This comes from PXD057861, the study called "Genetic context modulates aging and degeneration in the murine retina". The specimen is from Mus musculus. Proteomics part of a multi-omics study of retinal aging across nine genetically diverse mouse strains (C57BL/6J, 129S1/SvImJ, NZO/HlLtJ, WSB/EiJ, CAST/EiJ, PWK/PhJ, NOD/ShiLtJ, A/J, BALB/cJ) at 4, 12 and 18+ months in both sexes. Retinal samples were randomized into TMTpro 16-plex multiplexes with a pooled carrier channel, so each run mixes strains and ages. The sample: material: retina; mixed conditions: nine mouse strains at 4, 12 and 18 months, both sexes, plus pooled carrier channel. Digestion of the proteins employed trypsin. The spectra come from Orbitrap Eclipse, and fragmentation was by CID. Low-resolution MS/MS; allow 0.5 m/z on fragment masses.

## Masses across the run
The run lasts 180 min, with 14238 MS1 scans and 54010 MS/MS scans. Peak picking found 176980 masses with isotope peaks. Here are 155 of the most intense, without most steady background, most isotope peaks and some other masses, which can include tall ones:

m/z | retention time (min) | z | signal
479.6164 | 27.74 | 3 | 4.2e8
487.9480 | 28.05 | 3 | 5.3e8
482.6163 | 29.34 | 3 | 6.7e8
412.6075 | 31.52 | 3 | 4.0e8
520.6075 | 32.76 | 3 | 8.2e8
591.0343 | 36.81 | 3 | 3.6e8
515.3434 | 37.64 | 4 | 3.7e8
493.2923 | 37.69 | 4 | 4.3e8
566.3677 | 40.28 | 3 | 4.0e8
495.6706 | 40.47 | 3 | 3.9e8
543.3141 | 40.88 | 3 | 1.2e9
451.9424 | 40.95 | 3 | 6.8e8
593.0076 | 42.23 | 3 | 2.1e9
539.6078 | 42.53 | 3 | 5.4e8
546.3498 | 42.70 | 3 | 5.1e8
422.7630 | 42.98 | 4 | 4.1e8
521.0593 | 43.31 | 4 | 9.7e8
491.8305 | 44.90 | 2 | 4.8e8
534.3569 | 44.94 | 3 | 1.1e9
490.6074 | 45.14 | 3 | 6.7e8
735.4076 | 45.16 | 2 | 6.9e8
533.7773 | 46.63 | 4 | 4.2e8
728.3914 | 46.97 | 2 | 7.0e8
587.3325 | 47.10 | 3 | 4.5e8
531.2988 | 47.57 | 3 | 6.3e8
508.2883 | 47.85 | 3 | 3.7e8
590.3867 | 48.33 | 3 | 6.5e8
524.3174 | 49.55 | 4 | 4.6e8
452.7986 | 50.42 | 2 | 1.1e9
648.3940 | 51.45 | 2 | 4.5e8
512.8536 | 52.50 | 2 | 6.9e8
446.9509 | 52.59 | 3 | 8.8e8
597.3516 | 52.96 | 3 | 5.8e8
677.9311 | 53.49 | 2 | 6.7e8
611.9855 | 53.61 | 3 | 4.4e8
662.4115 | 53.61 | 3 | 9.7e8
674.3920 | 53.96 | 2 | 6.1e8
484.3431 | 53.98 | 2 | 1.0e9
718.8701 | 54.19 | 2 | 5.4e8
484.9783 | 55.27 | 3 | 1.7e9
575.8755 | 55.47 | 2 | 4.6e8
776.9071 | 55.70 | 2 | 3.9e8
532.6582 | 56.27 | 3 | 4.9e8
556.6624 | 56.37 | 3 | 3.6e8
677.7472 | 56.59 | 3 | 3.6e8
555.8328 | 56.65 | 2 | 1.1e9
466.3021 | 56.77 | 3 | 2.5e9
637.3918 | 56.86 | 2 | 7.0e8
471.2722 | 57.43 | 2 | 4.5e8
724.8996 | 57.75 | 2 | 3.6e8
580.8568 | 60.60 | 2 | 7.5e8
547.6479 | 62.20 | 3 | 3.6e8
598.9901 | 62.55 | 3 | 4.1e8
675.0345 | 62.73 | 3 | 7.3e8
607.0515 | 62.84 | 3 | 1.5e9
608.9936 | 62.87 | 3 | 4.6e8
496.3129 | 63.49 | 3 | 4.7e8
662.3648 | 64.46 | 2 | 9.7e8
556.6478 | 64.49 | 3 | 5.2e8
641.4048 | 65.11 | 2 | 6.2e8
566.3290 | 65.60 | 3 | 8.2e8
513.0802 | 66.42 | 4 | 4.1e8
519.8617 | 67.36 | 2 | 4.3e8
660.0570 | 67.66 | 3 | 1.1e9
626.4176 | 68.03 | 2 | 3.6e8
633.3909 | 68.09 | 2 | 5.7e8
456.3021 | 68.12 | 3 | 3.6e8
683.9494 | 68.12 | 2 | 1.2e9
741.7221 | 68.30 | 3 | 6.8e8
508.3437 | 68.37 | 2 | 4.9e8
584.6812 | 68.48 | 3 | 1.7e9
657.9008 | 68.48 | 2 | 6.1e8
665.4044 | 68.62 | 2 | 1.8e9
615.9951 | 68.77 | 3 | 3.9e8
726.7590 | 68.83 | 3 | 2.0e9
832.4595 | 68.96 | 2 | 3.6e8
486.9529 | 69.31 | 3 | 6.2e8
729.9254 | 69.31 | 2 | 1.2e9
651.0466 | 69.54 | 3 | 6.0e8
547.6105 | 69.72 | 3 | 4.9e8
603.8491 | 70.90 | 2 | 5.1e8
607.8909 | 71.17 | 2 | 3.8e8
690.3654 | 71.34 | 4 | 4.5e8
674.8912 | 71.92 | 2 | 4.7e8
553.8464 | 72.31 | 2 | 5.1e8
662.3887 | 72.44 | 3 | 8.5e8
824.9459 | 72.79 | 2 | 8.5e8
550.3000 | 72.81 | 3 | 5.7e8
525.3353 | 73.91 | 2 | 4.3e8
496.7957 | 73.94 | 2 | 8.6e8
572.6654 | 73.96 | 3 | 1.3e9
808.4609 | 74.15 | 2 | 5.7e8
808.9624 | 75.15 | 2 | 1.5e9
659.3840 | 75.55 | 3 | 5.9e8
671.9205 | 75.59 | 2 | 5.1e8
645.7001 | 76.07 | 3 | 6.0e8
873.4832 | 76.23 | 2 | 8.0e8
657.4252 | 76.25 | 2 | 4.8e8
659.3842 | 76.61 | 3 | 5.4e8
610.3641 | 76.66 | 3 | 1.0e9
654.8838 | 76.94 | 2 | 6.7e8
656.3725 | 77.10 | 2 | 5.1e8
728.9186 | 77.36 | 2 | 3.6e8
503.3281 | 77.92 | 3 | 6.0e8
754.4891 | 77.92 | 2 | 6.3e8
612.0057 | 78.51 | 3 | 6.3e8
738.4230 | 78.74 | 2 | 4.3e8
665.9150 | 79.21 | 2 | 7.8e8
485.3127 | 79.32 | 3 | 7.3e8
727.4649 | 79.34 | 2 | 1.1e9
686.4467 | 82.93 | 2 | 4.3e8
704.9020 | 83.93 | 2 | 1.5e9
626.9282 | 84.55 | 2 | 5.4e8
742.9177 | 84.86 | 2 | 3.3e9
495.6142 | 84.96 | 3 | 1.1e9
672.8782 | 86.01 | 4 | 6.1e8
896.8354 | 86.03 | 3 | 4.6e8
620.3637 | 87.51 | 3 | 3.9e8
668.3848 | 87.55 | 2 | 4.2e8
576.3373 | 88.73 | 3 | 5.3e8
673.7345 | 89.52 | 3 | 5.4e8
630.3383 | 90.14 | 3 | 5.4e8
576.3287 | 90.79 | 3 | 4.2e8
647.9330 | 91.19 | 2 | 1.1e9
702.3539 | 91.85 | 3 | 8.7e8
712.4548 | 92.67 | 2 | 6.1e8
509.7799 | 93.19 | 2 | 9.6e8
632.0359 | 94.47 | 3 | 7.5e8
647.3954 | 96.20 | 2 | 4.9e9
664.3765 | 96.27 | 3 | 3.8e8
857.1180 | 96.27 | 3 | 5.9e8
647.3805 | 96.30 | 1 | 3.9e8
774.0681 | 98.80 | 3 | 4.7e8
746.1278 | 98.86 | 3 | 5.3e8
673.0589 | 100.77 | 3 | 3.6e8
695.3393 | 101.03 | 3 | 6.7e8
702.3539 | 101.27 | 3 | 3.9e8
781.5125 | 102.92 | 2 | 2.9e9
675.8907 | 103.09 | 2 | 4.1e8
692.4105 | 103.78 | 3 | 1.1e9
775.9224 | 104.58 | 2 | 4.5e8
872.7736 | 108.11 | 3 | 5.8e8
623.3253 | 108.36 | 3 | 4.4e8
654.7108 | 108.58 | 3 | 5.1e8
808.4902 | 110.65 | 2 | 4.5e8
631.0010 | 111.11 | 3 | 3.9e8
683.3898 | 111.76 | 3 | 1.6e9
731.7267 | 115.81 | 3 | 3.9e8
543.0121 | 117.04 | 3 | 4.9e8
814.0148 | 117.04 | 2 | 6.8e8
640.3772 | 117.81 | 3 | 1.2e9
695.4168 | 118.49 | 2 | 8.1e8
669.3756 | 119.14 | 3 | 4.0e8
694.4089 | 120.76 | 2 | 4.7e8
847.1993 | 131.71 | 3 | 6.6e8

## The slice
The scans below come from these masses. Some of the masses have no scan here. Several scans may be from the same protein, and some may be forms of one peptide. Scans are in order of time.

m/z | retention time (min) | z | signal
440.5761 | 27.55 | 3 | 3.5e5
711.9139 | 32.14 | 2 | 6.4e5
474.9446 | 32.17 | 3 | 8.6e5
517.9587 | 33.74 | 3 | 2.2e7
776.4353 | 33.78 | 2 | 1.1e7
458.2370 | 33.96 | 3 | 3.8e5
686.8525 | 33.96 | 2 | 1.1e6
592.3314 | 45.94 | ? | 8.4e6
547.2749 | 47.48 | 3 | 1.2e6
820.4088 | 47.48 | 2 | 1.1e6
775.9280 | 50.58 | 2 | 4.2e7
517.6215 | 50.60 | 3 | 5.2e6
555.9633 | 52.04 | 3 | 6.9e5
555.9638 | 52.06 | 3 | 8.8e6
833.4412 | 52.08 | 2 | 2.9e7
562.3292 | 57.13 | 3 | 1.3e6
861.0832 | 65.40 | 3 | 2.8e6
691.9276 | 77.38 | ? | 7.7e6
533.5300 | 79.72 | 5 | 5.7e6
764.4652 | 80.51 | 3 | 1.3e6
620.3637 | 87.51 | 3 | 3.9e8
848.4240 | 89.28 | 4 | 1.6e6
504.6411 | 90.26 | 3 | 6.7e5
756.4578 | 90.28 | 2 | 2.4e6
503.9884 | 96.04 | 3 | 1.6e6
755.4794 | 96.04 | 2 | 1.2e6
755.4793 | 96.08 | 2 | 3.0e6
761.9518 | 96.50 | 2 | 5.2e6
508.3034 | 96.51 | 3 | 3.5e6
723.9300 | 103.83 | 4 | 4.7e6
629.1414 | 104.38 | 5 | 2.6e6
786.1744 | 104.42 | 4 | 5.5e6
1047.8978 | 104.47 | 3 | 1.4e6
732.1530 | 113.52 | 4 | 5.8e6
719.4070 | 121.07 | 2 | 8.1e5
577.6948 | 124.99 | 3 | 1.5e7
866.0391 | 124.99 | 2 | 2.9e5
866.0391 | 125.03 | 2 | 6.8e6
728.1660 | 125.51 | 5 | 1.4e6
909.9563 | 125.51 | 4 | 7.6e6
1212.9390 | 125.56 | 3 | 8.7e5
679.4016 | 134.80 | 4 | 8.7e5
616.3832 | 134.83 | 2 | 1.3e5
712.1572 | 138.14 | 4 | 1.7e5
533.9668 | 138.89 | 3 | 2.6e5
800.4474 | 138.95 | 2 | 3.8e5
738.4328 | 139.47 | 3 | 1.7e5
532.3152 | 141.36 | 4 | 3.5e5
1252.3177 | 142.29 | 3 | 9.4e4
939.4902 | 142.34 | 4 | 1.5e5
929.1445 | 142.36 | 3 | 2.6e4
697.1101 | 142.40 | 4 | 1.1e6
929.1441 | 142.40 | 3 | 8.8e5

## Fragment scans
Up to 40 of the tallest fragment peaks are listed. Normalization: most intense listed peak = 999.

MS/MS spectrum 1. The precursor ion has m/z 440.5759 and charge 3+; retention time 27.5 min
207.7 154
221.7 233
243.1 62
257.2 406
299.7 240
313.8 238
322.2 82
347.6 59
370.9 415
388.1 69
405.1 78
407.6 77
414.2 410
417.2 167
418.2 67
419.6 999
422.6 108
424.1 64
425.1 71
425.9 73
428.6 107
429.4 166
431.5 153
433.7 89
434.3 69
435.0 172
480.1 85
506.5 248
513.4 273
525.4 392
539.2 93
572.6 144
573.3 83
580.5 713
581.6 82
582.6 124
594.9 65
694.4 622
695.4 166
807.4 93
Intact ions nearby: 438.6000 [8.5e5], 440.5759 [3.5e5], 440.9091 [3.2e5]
Top candidate: (+304.21)-HALNYNQR
Match confidence: high, 99%
Protein: Structural maintenance of chromosomes protein 6 (Smc6, Q924W5)
Fragment ions: b_1++ 221.7, b_2++ 257.2, b_3++ 313.8, y_5++ 347.6, b_4++ 370.9, a_1 414.2, y_3 417.2, parent-H2O+++ 435.0, b_2 513.4, b_7++ 573.3, y_4 580.5, y_4 iso1 581.6, y_5 694.4, y_5 iso1 695.4, y_6 807.4

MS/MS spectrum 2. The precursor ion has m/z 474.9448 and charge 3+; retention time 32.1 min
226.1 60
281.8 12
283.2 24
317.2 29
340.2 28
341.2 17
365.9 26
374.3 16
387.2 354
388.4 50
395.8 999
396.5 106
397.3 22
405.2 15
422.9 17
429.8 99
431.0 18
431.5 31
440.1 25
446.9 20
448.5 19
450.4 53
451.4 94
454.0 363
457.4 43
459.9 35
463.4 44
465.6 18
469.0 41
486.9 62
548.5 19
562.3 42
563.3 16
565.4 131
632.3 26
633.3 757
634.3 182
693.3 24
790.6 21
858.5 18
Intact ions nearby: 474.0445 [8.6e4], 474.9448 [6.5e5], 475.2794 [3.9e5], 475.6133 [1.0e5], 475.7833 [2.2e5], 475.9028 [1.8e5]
Top candidate: (+304.21)-EQAPQNK(+304.21)
Match confidence: high, 99%
Protein: L-lactate dehydrogenase A chain (Ldha, P06151)
Fragment ions: y_2++ 283.2, b_4++ 365.9, y_4++ 395.8, b_5++ 429.8, y_5++ 431.5, y_1 451.4, b_2 562.3, b_2 iso1 563.3, y_2 565.4, b_3 633.3, b_3 iso1 634.3, y_3 693.3, y_4 790.6, b_5 858.5

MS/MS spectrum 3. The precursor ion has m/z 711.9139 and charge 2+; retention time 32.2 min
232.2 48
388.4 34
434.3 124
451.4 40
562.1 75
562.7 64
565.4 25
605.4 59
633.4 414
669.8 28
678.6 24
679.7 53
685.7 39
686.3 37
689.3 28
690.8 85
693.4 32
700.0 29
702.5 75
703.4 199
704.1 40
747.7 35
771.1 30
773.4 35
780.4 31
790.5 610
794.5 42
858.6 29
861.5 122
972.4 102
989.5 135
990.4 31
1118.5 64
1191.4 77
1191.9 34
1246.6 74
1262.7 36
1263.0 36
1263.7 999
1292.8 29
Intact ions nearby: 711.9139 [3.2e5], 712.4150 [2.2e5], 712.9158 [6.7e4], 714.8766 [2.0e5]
The same neutral mass as scan 2, in a different charge state and at about the same time. Shared peaks include that scan's b_3, b_5, y_1, y_2, y_3 and y_4.
Top candidate: (+304.21)-EQAPQNK(+304.21)
Match confidence: high, 99%
Protein: L-lactate dehydrogenase A chain (Ldha, P06151)
Fragment ions: b_1 434.3, y_1 451.4, y_2 565.4, a_3 605.4, b_3 633.4, y_3 693.4, a_4 702.5, y_4-NH3 773.4, y_4 790.5, b_5 858.6, y_5 861.5, b_6 972.4, y_6 989.5, y_6 iso1 990.4

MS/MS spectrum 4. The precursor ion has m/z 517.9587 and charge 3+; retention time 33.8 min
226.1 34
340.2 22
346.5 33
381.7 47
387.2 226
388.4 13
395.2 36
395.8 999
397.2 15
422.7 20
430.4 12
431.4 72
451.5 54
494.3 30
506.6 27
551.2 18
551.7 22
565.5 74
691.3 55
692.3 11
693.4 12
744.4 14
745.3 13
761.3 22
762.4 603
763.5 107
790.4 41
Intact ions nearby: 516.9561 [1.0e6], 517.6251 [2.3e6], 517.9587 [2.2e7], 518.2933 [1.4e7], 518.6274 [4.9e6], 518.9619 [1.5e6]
Relative to scan 3, this peptide measures about 129.04 Da heavier. Shared peaks include scan 3's y_2, y_3 and y_4. Moved by the same mass: scan 3's b_3 to 762.4 (b_4 here).
Top candidate: (+304.21)-EEQAPQNK(+304.21)
Match confidence: high, 99%
Protein: L-lactate dehydrogenase A chain (Ldha, P06151)
Fragment ions: y_1++ 226.1, b_4++ 381.7, y_4-NH3++ or y_4-H2O++ 387.2, y_4++ 395.8, y_5++ 431.4, b_6++ 494.3, y_2 565.5, b_3 691.3, b_3 iso1 692.3, y_3 693.4, b_4 762.4, b_4 iso1 763.5, y_4 790.4

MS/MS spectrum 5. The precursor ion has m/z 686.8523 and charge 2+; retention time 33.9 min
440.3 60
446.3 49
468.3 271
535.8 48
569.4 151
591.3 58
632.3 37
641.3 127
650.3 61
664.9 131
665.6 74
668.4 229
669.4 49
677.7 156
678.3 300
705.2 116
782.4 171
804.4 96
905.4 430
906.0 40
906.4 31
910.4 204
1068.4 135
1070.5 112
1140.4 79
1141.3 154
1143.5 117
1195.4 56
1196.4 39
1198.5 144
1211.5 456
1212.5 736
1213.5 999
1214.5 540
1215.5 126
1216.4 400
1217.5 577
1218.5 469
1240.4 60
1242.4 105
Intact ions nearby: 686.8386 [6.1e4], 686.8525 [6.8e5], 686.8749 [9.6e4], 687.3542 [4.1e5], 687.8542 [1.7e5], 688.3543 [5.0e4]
Top candidate: (+304.21)-YTVNQC(+57.02)QR
Match confidence: high, 99%
Protein: Ceruloplasmin (Cp, Q61147)
Fragment ions: a_1 440.3, b_1 468.3, b_2 569.4, y_4 591.3, b_3-H2O 650.3, b_3 668.4, b_3 iso1 669.4, parent-H2O++ 677.7, y_5 705.2, b_4 782.4, y_6 804.4, y_7 905.4, b_5 910.4, b_6 1070.5, b_7 1198.5

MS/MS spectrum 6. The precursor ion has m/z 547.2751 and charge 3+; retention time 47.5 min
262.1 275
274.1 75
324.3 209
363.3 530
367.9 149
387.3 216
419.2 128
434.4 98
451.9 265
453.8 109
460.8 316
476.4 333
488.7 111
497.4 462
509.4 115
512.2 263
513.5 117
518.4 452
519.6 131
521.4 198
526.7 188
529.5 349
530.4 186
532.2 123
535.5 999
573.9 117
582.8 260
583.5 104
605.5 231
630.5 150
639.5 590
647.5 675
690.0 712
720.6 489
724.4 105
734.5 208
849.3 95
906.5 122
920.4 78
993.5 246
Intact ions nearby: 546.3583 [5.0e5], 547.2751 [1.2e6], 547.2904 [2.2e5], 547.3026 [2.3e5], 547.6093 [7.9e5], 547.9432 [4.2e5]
Top candidate: (+304.21)-NVESGEDELTSR
Match confidence: high, 99%
Protein: Serine/threonine-protein phosphatase PGAM5, mitochondrial (Pgam5, Q8BX10)
Fragment ions: y_2 262.1, b_3++ 324.3, y_3 363.3, b_4++ 367.9, b_6-H2O++ 451.9, y_8++ 453.8, b_6++ 460.8, y_4 476.4, y_9++ 497.4, b_7-H2O++ 509.4, b_2 or b_7++ 518.4, b_8-H2O++ 573.9, b_8++ 582.8, y_5 605.5, b_9-H2O++ or b_3-NH3 630.5, b_9++ 639.5, b_3 647.5, b_10++ 690.0, y_6 720.6, b_11-H2O++ 724.4, b_4 734.5, y_8 906.5, b_6 920.4, y_9 993.5

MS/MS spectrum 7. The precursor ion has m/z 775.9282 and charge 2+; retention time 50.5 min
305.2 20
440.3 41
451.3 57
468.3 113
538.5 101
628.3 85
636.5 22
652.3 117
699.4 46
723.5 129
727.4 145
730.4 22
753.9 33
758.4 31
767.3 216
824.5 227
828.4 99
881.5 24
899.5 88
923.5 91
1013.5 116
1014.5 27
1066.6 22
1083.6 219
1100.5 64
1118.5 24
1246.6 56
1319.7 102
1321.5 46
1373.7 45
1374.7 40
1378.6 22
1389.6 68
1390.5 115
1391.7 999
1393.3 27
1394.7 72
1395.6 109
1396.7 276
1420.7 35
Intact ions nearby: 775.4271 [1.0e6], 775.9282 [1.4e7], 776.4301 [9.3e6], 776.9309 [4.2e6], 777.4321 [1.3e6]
Top candidate: (+304.21)-YC(+57.02)VTANSK(+304.21)
Match confidence: high, 99%
Protein: L-lactate dehydrogenase A chain (Ldha, P06151)
Fragment ions: a_1 440.3, y_1 451.3, b_1 468.3, y_2 538.5, b_2 628.3, y_3 652.3, a_3 699.4, y_4 723.5, b_3 727.4, y_5 824.5, b_4 828.4, b_5-H2O 881.5, b_5 899.5, y_6 923.5, b_6 1013.5, b_6 iso1 1014.5, y_7-NH3 1066.6, y_7 1083.6, b_7 1100.5

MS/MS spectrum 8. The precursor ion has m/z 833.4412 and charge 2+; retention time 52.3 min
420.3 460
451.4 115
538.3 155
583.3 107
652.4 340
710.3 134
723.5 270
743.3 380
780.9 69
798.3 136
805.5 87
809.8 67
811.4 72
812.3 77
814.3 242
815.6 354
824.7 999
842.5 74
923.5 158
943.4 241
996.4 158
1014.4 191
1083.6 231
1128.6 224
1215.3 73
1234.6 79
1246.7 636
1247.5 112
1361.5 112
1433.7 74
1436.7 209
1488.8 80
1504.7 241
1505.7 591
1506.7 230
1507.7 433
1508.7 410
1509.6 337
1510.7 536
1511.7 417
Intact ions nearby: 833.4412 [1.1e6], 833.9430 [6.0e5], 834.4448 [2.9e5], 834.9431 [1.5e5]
Relative to scan 7, this peptide measures about 115.03 Da heavier. Shared peaks include that scan's y_1, y_2, y_3, y_4, y_6 and y_7. Shifted by that mass: scan 7's b_1 to 583.3 (b_2 here), b_2 to 743.3 (b_3 here), b_3 to 842.5 (b_4 here), b_4 to 943.4 (b_5 here), b_5 to 1014.4 (b_6 here).
Top candidate: (+304.21)-DYC(+57.02)VTANSK(+304.21)
Match confidence: high, 99%
Protein: L-lactate dehydrogenase A chain (Ldha, P06151)
Fragment ions: b_1 420.3, y_1 451.4, y_2 538.3, b_2 583.3, y_3 652.4, y_4 723.5, b_3 743.3, parent-H2O++ 824.7, b_4 842.5, y_6 923.5, b_5 943.4, b_6-H2O 996.4, b_6 1014.4, y_7 1083.6, b_7 1128.6, y_8 1246.7, y_8 iso1 1247.5

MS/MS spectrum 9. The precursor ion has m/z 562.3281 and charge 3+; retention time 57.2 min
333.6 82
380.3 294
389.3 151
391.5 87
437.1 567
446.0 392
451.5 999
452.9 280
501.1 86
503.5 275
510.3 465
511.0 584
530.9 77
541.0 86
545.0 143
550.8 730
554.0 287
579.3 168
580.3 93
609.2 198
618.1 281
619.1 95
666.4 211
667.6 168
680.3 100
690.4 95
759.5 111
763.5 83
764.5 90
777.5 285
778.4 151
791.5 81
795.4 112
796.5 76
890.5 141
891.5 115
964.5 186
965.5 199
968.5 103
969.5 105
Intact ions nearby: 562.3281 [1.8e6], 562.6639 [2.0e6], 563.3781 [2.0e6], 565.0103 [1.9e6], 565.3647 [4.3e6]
Top candidate: (+304.21)-SVQASLESQK(+304.21)
Match confidence: high, 99%
Protein: Tumor necrosis factor alpha-induced protein 3 (Tnfaip3, Q60769)
Fragment ions: b_5-H2O++ 380.3, b_5++ 389.3, b_6-H2O++ 437.1, b_6++ 446.0, y_1 451.5, b_7++ 510.3, b_8-H2O++ 545.0, b_8++ 554.0, y_2 579.3, b_9++ 618.1, y_3 666.4, b_4 690.4, b_5-H2O 759.5, b_5 or y_4-H2O 777.5, y_4 795.4, b_6 890.5

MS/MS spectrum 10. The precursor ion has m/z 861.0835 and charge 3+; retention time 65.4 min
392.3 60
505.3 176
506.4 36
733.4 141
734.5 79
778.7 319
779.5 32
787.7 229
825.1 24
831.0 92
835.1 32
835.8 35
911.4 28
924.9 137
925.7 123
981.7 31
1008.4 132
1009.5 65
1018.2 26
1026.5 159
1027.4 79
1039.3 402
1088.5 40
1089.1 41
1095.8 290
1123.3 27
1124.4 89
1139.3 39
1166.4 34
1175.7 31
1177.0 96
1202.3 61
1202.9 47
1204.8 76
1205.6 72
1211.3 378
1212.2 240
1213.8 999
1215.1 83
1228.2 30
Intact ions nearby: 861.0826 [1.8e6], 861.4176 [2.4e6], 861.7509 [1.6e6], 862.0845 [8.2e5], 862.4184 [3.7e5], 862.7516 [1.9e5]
Top candidate: (+304.21)-SPC(+57.02)YVDK(+304.21)DC(+57.02)DLDVAC(+57.02)R
Match confidence: high, 99%
Protein: Aldehyde dehydrogenase, dimeric NADP-preferring (Aldh3a1, P47739)
Fragment ions: b_1 392.3, y_4 505.3, y_4 iso1 506.4, y_6 733.4, y_6 iso1 734.5, y_10++ 778.7, b_8++ 787.7, b_5 911.4, b_10++ 924.9, b_11++ 981.7, y_8 1008.4, y_8 iso1 1009.5, b_6 1026.5, b_6 iso1 1027.4, b_12++ 1039.3, b_13++ 1088.5, y_15++ 1095.8, b_14++ 1124.4

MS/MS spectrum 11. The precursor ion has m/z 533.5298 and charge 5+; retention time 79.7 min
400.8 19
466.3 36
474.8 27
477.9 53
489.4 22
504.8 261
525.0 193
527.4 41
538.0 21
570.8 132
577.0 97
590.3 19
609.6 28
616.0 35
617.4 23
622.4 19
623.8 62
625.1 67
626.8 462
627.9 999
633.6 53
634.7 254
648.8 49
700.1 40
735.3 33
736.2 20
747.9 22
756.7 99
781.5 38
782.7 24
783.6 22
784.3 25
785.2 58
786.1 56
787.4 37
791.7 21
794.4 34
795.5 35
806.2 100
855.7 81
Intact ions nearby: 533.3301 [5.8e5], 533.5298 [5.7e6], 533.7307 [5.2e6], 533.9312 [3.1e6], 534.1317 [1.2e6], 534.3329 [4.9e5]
Top candidate: no confident match

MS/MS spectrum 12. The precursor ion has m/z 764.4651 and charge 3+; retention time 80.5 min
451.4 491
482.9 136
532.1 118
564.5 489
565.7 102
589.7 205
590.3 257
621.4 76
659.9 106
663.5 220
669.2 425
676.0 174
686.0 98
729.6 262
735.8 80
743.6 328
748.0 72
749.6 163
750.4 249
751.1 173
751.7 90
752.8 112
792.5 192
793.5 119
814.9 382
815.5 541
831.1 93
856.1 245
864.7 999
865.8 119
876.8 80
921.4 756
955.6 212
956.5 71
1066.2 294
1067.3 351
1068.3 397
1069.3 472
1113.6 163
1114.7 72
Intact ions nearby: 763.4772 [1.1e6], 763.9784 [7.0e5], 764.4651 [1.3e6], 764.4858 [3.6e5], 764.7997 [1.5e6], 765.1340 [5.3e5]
Top candidate: (+304.21)-K(+304.21)QVVDSAYEVIK(+304.21)
Match confidence: high, 99%
Protein: L-lactate dehydrogenase A chain (Ldha, P06151)
Fragment ions: y_1 451.4, b_3++ 482.9, y_2 564.5, b_7-H2O++ 659.9, y_3 663.5, b_7++ 669.2, b_8++ 750.4, y_4 792.5, y_4 iso1 793.5, b_9++ 814.9, b_10++ 864.7, b_11++ 921.4, y_5 955.6, y_5 iso1 956.5, y_7 1113.6, y_7 iso1 1114.7

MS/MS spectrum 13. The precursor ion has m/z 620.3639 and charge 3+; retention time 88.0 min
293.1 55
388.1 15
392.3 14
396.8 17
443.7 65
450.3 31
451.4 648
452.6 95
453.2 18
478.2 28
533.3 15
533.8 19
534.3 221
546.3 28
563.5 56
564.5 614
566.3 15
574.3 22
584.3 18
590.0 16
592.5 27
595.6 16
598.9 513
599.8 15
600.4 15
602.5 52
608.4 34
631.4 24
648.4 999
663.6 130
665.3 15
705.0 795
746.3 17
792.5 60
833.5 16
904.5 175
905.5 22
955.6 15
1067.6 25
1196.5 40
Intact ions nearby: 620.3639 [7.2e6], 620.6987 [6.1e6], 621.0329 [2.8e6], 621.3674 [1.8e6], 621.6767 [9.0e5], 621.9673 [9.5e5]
Compared with scan 12, this peptide measures about 432.30 Da lighter. Shared peaks include that scan's y_1, y_2, y_3, y_4 and y_5. Shifted by that mass, divided by the ion's charge: scan 12's b_8++ to 534.3 (b_7++ here), b_9++ to 598.9 (b_8++ here), b_10++ to 648.4 (b_9++ here), b_11++ to 705.0 (b_10++ here).
Top candidate: (+304.21)-QVVDSAYEVIK(+304.21)
Match confidence: high, 99%
Protein: L-lactate dehydrogenase A chain (Ldha, P06151)
Fragment ions: b_6-H2O++ 443.7, y_1 451.4, y_5++ 478.2, b_7++ 534.3, y_2-H2O 546.3, y_2 564.5, b_8++ 598.9, b_3 631.4, b_9++ 648.4, y_3 663.6, b_10++ 705.0, y_4 792.5, b_5 833.5, b_6 904.5, b_6 iso1 905.5, y_5 955.6, b_7 1067.6, b_8 1196.5

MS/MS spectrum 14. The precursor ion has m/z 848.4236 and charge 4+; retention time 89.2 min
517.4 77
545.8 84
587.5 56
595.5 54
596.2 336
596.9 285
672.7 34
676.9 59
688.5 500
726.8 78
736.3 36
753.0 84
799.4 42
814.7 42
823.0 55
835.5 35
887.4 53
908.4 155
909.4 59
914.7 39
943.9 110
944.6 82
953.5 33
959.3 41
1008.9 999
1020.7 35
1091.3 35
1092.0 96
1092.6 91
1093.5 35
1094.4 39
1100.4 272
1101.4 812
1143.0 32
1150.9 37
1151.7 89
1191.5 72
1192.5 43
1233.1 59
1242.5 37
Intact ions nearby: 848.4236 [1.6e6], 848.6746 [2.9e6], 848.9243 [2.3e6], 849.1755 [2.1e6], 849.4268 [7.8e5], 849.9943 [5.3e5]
Top candidate: (+304.21)-VLPGQQYVYVLHANEPSPGEGDSNC(+57.02)VTR
Match confidence: fairly high, 90%
Protein: Ceruloplasmin (Cp, Q61147)
Fragment ions: b_7++ 545.8, y_11++ 596.2, y_13++ 688.5, y_6 736.3, y_14++ 753.0, b_5 799.4, y_8 908.4, y_8 iso1 909.4, b_14++ 943.9, b_15++ 1008.9, b_17-H2O++ or b_17-NH3++ 1092.0, y_20-H2O++ 1092.6, y_10 1094.4, b_17++ 1100.4, y_20++ 1101.4, y_11 1191.5, y_11 iso1 1192.5

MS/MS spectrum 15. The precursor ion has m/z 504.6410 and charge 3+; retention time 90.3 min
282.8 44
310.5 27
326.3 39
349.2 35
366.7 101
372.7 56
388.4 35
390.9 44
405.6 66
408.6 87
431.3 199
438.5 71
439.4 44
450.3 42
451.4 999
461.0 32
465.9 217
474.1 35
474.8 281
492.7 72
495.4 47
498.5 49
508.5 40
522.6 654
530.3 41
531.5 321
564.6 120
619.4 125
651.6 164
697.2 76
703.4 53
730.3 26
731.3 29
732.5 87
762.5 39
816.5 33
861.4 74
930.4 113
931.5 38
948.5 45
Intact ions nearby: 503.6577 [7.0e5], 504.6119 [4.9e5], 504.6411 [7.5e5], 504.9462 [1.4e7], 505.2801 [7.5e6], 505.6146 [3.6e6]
Top candidate: (+304.21)-WQLESLK(+304.21)
Match confidence: high, 99%
Protein: Tumor necrosis factor alpha-induced protein 3 (Tnfaip3, Q60769)
Fragment ions: b_3++ 366.7, y_4++ 390.9, b_4++ 431.3, y_1 451.4, b_5-H2O++ 465.9, b_5++ 474.8, b_6-H2O++ 522.6, b_6++ 531.5, y_2 564.6, b_2 619.4, y_3 651.6, b_3 732.5, b_4 861.4, b_5 948.5

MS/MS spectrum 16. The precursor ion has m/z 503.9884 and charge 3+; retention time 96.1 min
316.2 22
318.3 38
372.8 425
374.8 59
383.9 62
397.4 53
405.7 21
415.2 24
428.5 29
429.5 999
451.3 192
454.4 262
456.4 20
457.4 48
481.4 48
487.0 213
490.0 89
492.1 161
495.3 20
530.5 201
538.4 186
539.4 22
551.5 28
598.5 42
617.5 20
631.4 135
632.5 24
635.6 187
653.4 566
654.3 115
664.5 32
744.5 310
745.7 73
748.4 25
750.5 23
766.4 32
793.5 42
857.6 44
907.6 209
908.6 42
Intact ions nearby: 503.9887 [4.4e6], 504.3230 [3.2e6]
Top candidate: (+304.21)-VINLIDSK(+304.21)
Match confidence: high, 99%
Protein: Aldehyde dehydrogenase, dimeric NADP-preferring (Aldh3a1, P47739)
Fragment ions: b_4++ 372.8, y_4-H2O++ 374.8, y_4++ 383.9, b_5++ 429.5, y_1 451.3, b_6++ 487.0, b_7++ 530.5, y_2 538.4, y_2 iso1 539.4, b_3 631.4, b_3 iso1 632.5, y_3 653.4, y_3 iso1 654.3, b_4 744.5, b_4 iso1 745.7, y_4-H2O 748.4, y_4 766.4, b_5 857.6

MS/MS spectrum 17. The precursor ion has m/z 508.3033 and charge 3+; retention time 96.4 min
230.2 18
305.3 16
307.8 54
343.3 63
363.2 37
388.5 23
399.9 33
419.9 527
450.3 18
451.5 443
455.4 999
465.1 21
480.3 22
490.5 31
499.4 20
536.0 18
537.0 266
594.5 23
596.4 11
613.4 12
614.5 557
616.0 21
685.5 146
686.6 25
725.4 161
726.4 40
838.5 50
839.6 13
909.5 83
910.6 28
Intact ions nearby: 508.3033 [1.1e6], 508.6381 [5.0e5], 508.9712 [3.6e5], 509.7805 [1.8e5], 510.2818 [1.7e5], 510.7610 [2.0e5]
Top candidate: (+304.21)-AFAMIAYK(+304.21)
Match confidence: high, 99%
Protein: Poly(rC)-binding protein 3 (Pcbp3, P57722)
Fragment ions: y_2++ 307.8, y_3++ 343.3, b_4++ 363.2, y_4++ 399.9, b_5++ 419.9, y_1 451.5, b_6++ 455.4, b_7++ 537.0, b_3 594.5, y_2-H2O 596.4, y_2 614.5, y_3 685.5, y_3 iso1 686.6, b_4 725.4, b_4 iso1 726.4, b_5 838.5, b_5 iso1 839.6, b_6 909.5, b_6 iso1 910.6

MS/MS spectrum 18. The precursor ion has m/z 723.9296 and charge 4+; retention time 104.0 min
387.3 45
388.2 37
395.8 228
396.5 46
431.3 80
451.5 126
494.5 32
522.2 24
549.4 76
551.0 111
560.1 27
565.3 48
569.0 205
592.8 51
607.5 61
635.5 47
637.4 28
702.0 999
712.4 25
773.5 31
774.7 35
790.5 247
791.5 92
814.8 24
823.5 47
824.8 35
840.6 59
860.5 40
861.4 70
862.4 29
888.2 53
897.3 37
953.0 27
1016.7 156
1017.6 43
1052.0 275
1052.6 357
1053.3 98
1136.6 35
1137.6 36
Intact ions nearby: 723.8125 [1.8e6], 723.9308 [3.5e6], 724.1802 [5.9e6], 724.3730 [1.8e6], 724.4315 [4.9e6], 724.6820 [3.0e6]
Compared with scan 4, the neutral mass is about 1340.84 Da heavier. The peaks in common include that scan's y_2, y_4, y_4++ and y_5++. Shifted by that mass, divided by the ion's charge: that scan's b_4++ to 1052.0 (b_13++ here).
Top candidate: (+304.21)-DQLIVNLLK(+304.21)EEQAPQNK(+304.21)
Match confidence: high, 99%
Protein: L-lactate dehydrogenase A chain (Ldha, P06151)
Fragment ions: y_4++ 395.8, y_5++ 431.3, y_1 451.5, b_7++ or y_7-H2O++ 551.0, y_2 565.3, b_8++ 607.5, y_4-NH3 773.5, y_4 790.5, y_4 iso1 791.5, b_9++ 823.5, y_9++ 840.6, y_5 861.4, y_5 iso1 862.4, y_10++ 897.3, b_12++ 1016.7, b_13++ 1052.0

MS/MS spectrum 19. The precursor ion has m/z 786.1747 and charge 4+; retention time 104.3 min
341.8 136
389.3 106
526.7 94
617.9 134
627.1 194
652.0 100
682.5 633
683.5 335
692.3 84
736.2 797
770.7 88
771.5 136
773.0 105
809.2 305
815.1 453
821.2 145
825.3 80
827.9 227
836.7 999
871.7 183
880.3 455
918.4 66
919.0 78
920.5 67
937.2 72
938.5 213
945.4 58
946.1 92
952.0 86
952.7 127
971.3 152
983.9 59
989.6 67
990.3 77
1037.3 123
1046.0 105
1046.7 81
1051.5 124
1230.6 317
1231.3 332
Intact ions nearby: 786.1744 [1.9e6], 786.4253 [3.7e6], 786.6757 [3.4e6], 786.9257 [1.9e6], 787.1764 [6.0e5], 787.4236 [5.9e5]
Top candidate: (+304.21)-FEEDIINSMSNSPATSK(+304.21)PPVTLR
Match confidence: fairly high, 90%
Protein: Poly(rC)-binding protein 3 (Pcbp3, P57722)
Fragment ions: y_6++ 341.8, y_3 389.3, b_8++ 627.1, y_9++ 652.0, y_6 682.5, y_6 iso1 683.5, y_11++ 736.2, y_12-H2O++ 770.7, b_4 825.3, y_13++ or b_12++ 836.7, y_14++ 880.3, b_5 938.5, y_15++ 945.4, b_15++ 971.3, y_17-H2O++ 1037.3, y_17++ 1046.0, b_6 1051.5, b_17++ 1230.6

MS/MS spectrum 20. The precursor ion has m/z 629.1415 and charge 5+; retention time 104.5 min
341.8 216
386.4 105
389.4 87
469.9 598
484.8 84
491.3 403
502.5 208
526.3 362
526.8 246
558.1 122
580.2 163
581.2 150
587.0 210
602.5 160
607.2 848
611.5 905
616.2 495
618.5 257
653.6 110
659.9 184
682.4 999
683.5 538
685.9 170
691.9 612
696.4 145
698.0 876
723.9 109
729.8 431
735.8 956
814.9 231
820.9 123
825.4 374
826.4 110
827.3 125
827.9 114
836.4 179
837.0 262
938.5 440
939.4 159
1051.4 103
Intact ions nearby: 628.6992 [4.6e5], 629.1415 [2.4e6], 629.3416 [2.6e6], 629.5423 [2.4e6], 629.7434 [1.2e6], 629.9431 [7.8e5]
Same neutral mass as scan 19, in a different charge state and at about the same time. Shared peaks include scan 19's b_4, b_5, b_6, y_3, y_6 and y_6++.
Top candidate: (+304.21)-FEEDIINSMSNSPATSK(+304.21)PPVTLR
Match confidence: high, 99%
Protein: Poly(rC)-binding protein 3 (Pcbp3, P57722)
Fragment ions: y_6++ 341.8, y_3 389.4, y_11+++ 491.3, y_7++ or y_13+++ 558.1, y_16+++ 659.9, y_6 682.4, y_6 iso1 683.5, y_17+++ 698.0, y_11++ or y_18+++ 735.8, b_4 825.4, b_4 iso1 826.4, b_12++ or y_13++ 836.4, b_5 938.5, b_5 iso1 939.4, b_6 1051.4

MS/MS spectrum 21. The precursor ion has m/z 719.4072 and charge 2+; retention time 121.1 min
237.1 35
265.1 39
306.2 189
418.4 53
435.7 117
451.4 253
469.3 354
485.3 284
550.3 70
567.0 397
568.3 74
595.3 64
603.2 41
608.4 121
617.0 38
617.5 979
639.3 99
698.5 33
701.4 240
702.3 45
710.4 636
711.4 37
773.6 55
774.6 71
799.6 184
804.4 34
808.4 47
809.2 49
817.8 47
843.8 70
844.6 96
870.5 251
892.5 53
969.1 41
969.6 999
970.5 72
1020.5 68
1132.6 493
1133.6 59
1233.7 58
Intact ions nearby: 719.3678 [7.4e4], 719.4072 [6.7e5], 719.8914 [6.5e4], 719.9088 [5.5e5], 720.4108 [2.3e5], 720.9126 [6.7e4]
Top candidate: (+304.21)-LQGPVAVYTW
Match confidence: high, 99%
Protein: Neural cell adhesion molecule 1 (Ncam1, P13595)
Fragment ions: y_2 306.2, b_1 418.4, y_3 469.3, y_4-H2O 550.3, y_4 568.3, b_3 603.2, y_5 639.3, parent-H2O++ 710.4, b_5 799.6, b_6 870.5, y_8 892.5, b_7 969.6, b_7 iso1 970.5, y_9 1020.5, b_8 1132.6, b_8 iso1 1133.6, b_9 1233.7

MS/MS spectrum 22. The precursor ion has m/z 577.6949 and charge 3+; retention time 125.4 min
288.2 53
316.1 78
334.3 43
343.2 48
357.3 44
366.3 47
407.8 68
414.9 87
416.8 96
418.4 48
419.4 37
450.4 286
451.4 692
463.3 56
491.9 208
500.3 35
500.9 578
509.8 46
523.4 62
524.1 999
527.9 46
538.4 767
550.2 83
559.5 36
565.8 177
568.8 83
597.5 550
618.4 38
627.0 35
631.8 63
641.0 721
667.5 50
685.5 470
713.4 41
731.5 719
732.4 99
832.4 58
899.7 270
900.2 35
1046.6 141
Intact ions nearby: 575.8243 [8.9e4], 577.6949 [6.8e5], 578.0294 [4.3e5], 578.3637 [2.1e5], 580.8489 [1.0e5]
Top candidate: (+304.21)-LVTIPAFFSK(+304.21)
Match confidence: high, 99%
Protein: Short-wave-sensitive opsin 1 (Opn1sw, P51491)
Fragment ions: y_3++ 343.2, b_5++ 414.9, y_4++ 416.8, b_1 418.4, b_6++ 450.4, y_1 451.4, y_6-H2O++ 491.9, y_6++ 500.9, b_7++ 524.1, y_2 538.4, b_8++ 597.5, b_3 618.4, b_9++ 641.0, y_3-H2O 667.5, y_3 685.5, b_4 731.5, b_4 iso1 732.4, y_4 832.4, b_6 899.7, b_7 1046.6

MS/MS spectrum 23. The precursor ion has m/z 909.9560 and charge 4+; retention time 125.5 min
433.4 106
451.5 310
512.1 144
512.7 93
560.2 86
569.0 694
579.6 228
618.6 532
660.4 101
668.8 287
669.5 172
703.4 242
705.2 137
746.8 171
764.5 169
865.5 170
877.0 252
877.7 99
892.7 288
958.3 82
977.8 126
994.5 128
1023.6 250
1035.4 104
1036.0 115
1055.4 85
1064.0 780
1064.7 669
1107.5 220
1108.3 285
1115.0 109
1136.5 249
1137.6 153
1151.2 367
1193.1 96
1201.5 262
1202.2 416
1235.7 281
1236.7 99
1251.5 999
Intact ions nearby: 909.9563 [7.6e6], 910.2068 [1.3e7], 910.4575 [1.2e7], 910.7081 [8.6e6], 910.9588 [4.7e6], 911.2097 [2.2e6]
Top candidate: (+304.21)-FLDDNNIVTSSGDTTC(+57.02)ALWDIETGQQK(+304.21)
Match confidence: high, 99%
Protein: Guanine nucleotide-binding protein G(I)/G(S)/G(T) subunit beta-3 (Gnb3, Q61011)
Fragment ions: y_5++ or y_1-H2O 433.4, y_1 451.5, b_7++ 569.0, y_2 579.6, b_8++ 618.6, y_4 764.5, y_5 865.5, y_12++ 877.0, b_14++ 892.7, y_6 994.5, b_6 1023.6, y_15++ 1035.4, y_16++ 1064.0, y_7 or y_17++ 1107.5, b_18++ 1115.0, b_7 1136.5, b_7 iso1 1137.6, y_18++ 1151.2, y_19++ 1201.5, b_8 1235.7, b_8 iso1 1236.7, y_20++ 1251.5

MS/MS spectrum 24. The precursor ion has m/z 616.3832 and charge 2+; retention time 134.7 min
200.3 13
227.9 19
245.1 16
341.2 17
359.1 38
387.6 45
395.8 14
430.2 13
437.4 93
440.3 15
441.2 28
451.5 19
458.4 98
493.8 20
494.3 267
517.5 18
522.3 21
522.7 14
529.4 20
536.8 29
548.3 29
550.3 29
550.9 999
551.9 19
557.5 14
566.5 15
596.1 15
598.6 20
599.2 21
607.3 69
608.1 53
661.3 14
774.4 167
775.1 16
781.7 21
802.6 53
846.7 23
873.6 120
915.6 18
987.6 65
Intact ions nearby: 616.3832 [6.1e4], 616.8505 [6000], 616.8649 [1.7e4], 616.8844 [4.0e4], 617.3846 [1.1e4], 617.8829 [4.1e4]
Top candidate: (+304.21)-DQLIVNLL
Match confidence: high, 99%
Protein: L-lactate dehydrogenase A chain (Ldha, P06151)
Fragment ions: y_4 458.4, b_2 548.3, b_4 774.4, b_5 873.6, b_6 987.6

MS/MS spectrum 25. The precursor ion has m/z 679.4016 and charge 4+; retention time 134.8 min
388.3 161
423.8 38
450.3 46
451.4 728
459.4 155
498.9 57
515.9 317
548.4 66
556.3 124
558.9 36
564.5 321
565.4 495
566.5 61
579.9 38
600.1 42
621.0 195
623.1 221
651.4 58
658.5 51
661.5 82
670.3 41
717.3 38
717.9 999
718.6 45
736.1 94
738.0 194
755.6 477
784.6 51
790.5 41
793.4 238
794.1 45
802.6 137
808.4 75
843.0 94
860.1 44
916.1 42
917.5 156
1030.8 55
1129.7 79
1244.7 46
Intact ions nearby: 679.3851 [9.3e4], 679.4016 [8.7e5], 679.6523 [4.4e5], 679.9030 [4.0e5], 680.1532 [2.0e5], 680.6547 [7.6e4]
Top candidate: (+304.21)-LADELALVDVMEDK(+304.21)LK(+304.21)
Match confidence: high, 99%
Protein: L-lactate dehydrogenase A chain (Ldha, P06151)
Fragment ions: y_1 451.4, b_6++ 459.4, y_3++ 498.9, b_7++ 515.9, y_2 564.5, b_8++ 565.4, y_5++ 621.0, b_9++ 623.1, y_12+++ 661.5, y_7++ 736.1, b_11++ 738.0, y_8-H2O++ 784.6, y_8++ or b_12-H2O++ 793.4, b_12++ 802.6, y_9++ 843.0, b_13++ 860.1, b_6 917.5, b_7 1030.8, b_8 1129.7, b_9 1244.7

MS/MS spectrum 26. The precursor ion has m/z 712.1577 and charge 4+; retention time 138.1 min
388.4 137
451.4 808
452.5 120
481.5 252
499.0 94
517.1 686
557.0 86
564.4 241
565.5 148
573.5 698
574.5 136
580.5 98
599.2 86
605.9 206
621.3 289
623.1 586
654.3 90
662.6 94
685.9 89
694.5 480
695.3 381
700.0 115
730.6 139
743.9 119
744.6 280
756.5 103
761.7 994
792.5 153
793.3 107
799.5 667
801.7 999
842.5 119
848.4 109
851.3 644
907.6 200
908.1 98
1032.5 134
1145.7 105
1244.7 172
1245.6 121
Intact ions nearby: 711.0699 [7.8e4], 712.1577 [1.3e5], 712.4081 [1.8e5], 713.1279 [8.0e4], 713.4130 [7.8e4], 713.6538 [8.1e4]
Relative to scan 25, the neutral mass is about 131.02 Da heavier. Shared peaks include scan 25's y_1, y_2 and y_3++. Shifted by that mass, divided by the ion's charge: that scan's y_7++ to 801.7 (y_8++ here).
Top candidate: (+304.21)-DLADELALVDVM(+15.99)EDK(+304.21)LK(+304.21)
Match confidence: high, 99%
Protein: L-lactate dehydrogenase A chain (Ldha, P06151)
Fragment ions: y_1 451.4, y_1 iso1 452.5, y_3++ 499.0, b_7++ 517.1, y_2 564.4, b_8++ 573.5, b_9++ 623.1, y_6++ 694.5, y_7++ 743.9, y_8-H2O++ 792.5, y_8++ 801.7, b_5 848.4, y_9++ 851.3, y_10++ 907.6, b_7 1032.5, b_8 1145.7, b_9 1244.7, b_9 iso1 1245.6

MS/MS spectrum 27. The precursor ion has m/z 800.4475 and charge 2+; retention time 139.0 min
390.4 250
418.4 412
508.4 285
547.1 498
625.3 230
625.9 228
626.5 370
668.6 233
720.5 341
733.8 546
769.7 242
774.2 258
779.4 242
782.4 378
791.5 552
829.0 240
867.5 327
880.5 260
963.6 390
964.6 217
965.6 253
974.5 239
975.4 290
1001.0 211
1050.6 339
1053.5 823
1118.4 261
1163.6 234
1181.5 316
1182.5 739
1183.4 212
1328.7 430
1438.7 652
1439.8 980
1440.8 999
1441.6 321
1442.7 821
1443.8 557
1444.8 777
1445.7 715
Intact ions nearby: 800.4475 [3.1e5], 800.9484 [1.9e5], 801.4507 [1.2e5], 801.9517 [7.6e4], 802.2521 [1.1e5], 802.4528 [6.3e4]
Top candidate: (+304.21)-LEWFSTLFPR
Match confidence: high, 99%
Protein: Pre-mRNA-splicing factor 38B (Prpf38b, Q80SY5)
Fragment ions: a_1 390.4, b_1 418.4, b_2 547.1, y_6 720.5, parent-H2O++ 791.5, y_7 867.5, b_4 880.5, b_6-H2O 1050.6, y_8 1053.5, b_7-H2O 1163.6, b_7 1181.5, y_9 1182.5, y_9 iso1 1183.4, b_8 1328.7

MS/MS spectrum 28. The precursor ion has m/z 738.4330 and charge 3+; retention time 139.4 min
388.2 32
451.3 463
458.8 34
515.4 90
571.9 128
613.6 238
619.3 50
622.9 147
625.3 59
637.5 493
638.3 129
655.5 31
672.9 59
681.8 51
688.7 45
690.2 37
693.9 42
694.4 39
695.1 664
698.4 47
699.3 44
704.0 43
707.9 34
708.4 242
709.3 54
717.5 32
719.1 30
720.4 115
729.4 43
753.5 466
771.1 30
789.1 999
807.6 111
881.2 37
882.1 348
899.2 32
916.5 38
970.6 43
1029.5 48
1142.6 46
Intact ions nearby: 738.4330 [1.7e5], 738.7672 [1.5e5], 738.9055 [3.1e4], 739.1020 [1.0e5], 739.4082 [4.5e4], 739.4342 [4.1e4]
Top candidate: (+304.21)-VSNPVDILTYVAWK(+304.21)
Match confidence: high, 99%
Protein: L-lactate dehydrogenase A chain (Ldha, P06151)
Fragment ions: y_1 451.3, b_7++ 515.4, b_8++ 571.9, b_9-H2O++ 613.6, y_2-H2O 619.3, b_9++ 622.9, y_2 637.5, y_2 iso1 638.3, b_10-H2O++ 695.1, b_10++ 704.0, y_3 708.4, y_3 iso1 709.3, b_11++ 753.5, b_12++ 789.1, y_4 807.6, b_13++ 882.1, b_6 916.5, y_5 970.6, b_7 1029.5, b_8 1142.6

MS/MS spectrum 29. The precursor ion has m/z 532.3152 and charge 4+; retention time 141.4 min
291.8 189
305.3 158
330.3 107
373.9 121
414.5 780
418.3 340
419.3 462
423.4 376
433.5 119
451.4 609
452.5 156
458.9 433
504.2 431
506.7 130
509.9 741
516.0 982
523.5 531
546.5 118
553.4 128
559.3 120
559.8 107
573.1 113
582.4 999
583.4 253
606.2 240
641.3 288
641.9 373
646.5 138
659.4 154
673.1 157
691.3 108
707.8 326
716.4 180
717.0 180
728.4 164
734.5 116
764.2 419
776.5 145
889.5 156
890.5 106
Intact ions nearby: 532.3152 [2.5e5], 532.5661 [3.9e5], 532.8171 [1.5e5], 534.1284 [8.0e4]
Top candidate: (+304.21)-AIGLSVADLAESIMK(+304.21)
Match confidence: high, 99%
Protein: L-lactate dehydrogenase A chain (Ldha, P06151)
Fragment ions: y_2++ 291.8, y_1 451.4, y_1 iso1 452.5, b_7++ 458.9, b_3 546.5, b_9++ 573.1, y_2 582.4, y_2 iso1 583.4, y_8++ 606.2, y_9++ or b_4-H2O 641.3, b_4 659.4, b_11++ 673.1, y_10++ 691.3, b_12++ 716.4, b_5-H2O 728.4, y_11++ 734.5, b_13-H2O++ 764.2

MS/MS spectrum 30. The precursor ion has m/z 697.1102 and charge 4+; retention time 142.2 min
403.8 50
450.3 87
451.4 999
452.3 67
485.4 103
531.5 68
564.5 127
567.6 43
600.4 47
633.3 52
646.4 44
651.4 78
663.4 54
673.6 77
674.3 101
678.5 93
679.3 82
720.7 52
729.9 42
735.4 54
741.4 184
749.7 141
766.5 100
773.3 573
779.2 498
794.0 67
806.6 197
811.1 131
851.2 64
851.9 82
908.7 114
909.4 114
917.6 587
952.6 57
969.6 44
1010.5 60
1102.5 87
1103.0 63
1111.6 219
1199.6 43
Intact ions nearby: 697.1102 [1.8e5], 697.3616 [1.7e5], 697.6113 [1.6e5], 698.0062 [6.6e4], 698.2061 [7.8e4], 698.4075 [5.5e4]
Top candidate: (+304.21)-LLFAGYDDFNC(+57.02)NVWDSLK(+304.21)
Match confidence: high, 99%
Protein: Guanine nucleotide-binding protein G(I)/G(S)/G(T) subunit beta-3 (Gnb3, Q61011)
Fragment ions: y_1 451.4, y_1 iso1 452.3, b_6++ 485.4, b_2 531.5, y_2 564.5, y_3 651.4, y_8++ 663.4, b_9++ 674.3, b_3 678.5, y_9++ 720.7, y_4 766.5, y_10++ 794.0, b_5 806.6, b_11++ 811.1, y_12++ 909.4, b_13++ 917.6, y_5 952.6, b_6 969.6, b_16-H2O++ 1102.5, b_16++ 1111.6, b_8 1199.6

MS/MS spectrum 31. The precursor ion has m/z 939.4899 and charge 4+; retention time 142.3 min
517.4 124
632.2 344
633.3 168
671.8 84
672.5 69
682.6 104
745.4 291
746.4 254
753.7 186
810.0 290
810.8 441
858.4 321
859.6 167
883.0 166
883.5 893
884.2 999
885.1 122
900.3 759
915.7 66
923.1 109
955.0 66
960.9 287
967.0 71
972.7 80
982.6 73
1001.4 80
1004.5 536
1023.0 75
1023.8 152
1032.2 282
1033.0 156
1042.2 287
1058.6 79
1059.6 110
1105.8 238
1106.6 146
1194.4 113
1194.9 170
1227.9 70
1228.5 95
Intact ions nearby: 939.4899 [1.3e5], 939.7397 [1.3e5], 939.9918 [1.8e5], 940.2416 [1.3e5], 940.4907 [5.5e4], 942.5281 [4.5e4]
Top candidate: (+304.21)-DVDK(+304.21)EFYLFPTVFDENESLLLDDNIR
Match confidence: high, 99%
Protein: Ceruloplasmin (Cp, Q61147)
Fragment ions: y_4 517.4, y_5 632.2, y_5 iso1 633.3, b_6++ 671.8, y_6 745.4, b_7++ 753.7, b_8++ 810.0, y_7 858.4, y_7 iso1 859.6, b_9++ 883.5, b_11++ 982.6, b_12++ 1032.2, y_9 1058.6, b_13++ 1105.8, b_15++ 1227.9

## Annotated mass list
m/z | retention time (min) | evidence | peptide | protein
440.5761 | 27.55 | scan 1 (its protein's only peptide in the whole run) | (+304.21)-HALNYNQR | Smc6 (rests on one peptide)
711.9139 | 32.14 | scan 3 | (+304.21)-EQAPQNK(+304.21) | Ldha
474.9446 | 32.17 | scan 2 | (+304.21)-EQAPQNK(+304.21) | Ldha
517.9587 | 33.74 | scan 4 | (+304.21)-EEQAPQNK(+304.21) | Ldha
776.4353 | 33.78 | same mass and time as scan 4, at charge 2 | (+304.21)-EEQAPQNK(+304.21) | Ldha
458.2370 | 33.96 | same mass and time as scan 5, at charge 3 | (+304.21)-YTVNQC(+57.02)QR | Cp
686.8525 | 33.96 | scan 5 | (+304.21)-YTVNQC(+57.02)QR | Cp
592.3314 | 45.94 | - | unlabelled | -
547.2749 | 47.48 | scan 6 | (+304.21)-NVESGEDELTSR | Pgam5
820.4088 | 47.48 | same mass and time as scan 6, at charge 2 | (+304.21)-NVESGEDELTSR | Pgam5
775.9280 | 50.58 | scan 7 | (+304.21)-YC(+57.02)VTANSK(+304.21) | Ldha
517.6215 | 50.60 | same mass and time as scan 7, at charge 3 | (+304.21)-YC(+57.02)VTANSK(+304.21) | Ldha
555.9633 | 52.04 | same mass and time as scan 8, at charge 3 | (+304.21)-DYC(+57.02)VTANSK(+304.21) | Ldha
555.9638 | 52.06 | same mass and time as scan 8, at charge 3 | (+304.21)-DYC(+57.02)VTANSK(+304.21) | Ldha
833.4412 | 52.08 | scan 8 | (+304.21)-DYC(+57.02)VTANSK(+304.21) | Ldha
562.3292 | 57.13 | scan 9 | (+304.21)-SVQASLESQK(+304.21) | Tnfaip3
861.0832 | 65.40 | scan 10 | (+304.21)-SPC(+57.02)YVDK(+304.21)DC(+57.02)DLDVAC(+57.02)R | Aldh3a1
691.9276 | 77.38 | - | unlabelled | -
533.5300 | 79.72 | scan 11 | unlabelled | -
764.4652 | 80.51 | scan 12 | (+304.21)-K(+304.21)QVVDSAYEVIK(+304.21) | Ldha
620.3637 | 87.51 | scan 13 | (+304.21)-QVVDSAYEVIK(+304.21) | Ldha
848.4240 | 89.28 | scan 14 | (+304.21)-VLPGQQYVYVLHANEPSPGEGDSNC(+57.02)VTR | Cp
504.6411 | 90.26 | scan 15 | (+304.21)-WQLESLK(+304.21) | Tnfaip3
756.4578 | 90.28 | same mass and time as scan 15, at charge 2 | (+304.21)-WQLESLK(+304.21) | Tnfaip3
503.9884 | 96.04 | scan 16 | (+304.21)-VINLIDSK(+304.21) | Aldh3a1
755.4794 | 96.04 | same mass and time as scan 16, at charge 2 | (+304.21)-VINLIDSK(+304.21) | Aldh3a1
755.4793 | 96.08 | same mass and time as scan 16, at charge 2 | (+304.21)-VINLIDSK(+304.21) | Aldh3a1
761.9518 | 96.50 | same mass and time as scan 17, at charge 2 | (+304.21)-AFAMIAYK(+304.21) | Pcbp3
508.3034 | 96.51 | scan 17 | (+304.21)-AFAMIAYK(+304.21) | Pcbp3
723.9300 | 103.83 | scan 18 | (+304.21)-DQLIVNLLK(+304.21)EEQAPQNK(+304.21) | Ldha
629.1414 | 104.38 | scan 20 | (+304.21)-FEEDIINSMSNSPATSK(+304.21)PPVTLR | Pcbp3
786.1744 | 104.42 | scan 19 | (+304.21)-FEEDIINSMSNSPATSK(+304.21)PPVTLR | Pcbp3
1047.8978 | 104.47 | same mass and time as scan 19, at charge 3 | (+304.21)-FEEDIINSMSNSPATSK(+304.21)PPVTLR | Pcbp3
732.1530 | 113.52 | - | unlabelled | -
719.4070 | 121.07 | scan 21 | (+304.21)-LQGPVAVYTW | Ncam1
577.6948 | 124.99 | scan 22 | (+304.21)-LVTIPAFFSK(+304.21) | Opn1sw
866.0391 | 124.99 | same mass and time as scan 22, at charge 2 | (+304.21)-LVTIPAFFSK(+304.21) | Opn1sw
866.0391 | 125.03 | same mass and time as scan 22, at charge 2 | (+304.21)-LVTIPAFFSK(+304.21) | Opn1sw
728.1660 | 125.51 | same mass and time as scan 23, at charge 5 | (+304.21)-FLDDNNIVTSSGDTTC(+57.02)ALWDIETGQQK(+304.21) | Gnb3
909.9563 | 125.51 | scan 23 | (+304.21)-FLDDNNIVTSSGDTTC(+57.02)ALWDIETGQQK(+304.21) | Gnb3
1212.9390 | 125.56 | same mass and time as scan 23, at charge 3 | (+304.21)-FLDDNNIVTSSGDTTC(+57.02)ALWDIETGQQK(+304.21) | Gnb3
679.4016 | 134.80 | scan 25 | (+304.21)-LADELALVDVMEDK(+304.21)LK(+304.21) | Ldha
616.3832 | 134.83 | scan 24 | (+304.21)-DQLIVNLL | Ldha
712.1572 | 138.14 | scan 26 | (+304.21)-DLADELALVDVM(+15.99)EDK(+304.21)LK(+304.21) | Ldha
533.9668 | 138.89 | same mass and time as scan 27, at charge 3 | (+304.21)-LEWFSTLFPR | Prpf38b
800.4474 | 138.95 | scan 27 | (+304.21)-LEWFSTLFPR | Prpf38b
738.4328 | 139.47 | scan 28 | (+304.21)-VSNPVDILTYVAWK(+304.21) | Ldha
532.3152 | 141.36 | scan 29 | (+304.21)-AIGLSVADLAESIMK(+304.21) | Ldha
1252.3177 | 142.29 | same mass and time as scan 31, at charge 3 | (+304.21)-DVDK(+304.21)EFYLFPTVFDENESLLLDDNIR | Cp
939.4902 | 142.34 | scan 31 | (+304.21)-DVDK(+304.21)EFYLFPTVFDENESLLLDDNIR | Cp
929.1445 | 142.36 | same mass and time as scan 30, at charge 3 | (+304.21)-LLFAGYDDFNC(+57.02)NVWDSLK(+304.21) | Gnb3
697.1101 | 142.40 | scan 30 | (+304.21)-LLFAGYDDFNC(+57.02)NVWDSLK(+304.21) | Gnb3
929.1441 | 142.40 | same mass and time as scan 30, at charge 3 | (+304.21)-LLFAGYDDFNC(+57.02)NVWDSLK(+304.21) | Gnb3

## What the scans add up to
- Scans 2, 3, 4, 7, 8, 12, 13, 18, 24, 25, 26, 28 and 29: 12 peptides of L-lactate dehydrogenase A chain (Ldha, P06151). These scans cover residues 6-22, 43-59, 82-90, 136-149, 232-243 and 251-265 of its 332 residues.
- Scans 5, 14 and 31: 3 peptides of Ceruloplasmin (Cp, Q61147). These scans cover residues 149-176, 568-593 and 708-715 of its 1061 residues.
- Scans 9 and 15: 2 peptides of Tumor necrosis factor alpha-induced protein 3 (Tnfaip3, Q60769). These scans cover residues 72-81 and 142-148 of its 775 residues.
- Scans 10 and 16: 2 peptides of Aldehyde dehydrogenase, dimeric NADP-preferring (Aldh3a1, P47739). These scans cover residues 215-230 and 294-301 of its 453 residues.
- Scans 17, 19 and 20: 2 peptides of Poly(rC)-binding protein 3 (Pcbp3, P57722). These scans cover residues 103-133 of its 371 residues.
- Scans 23 and 30: 2 peptides of Guanine nucleotide-binding protein G(I)/G(S)/G(T) subunit beta-3 (Gnb3, Q61011). These scans cover residues 151-177 and 284-301 of its 340 residues.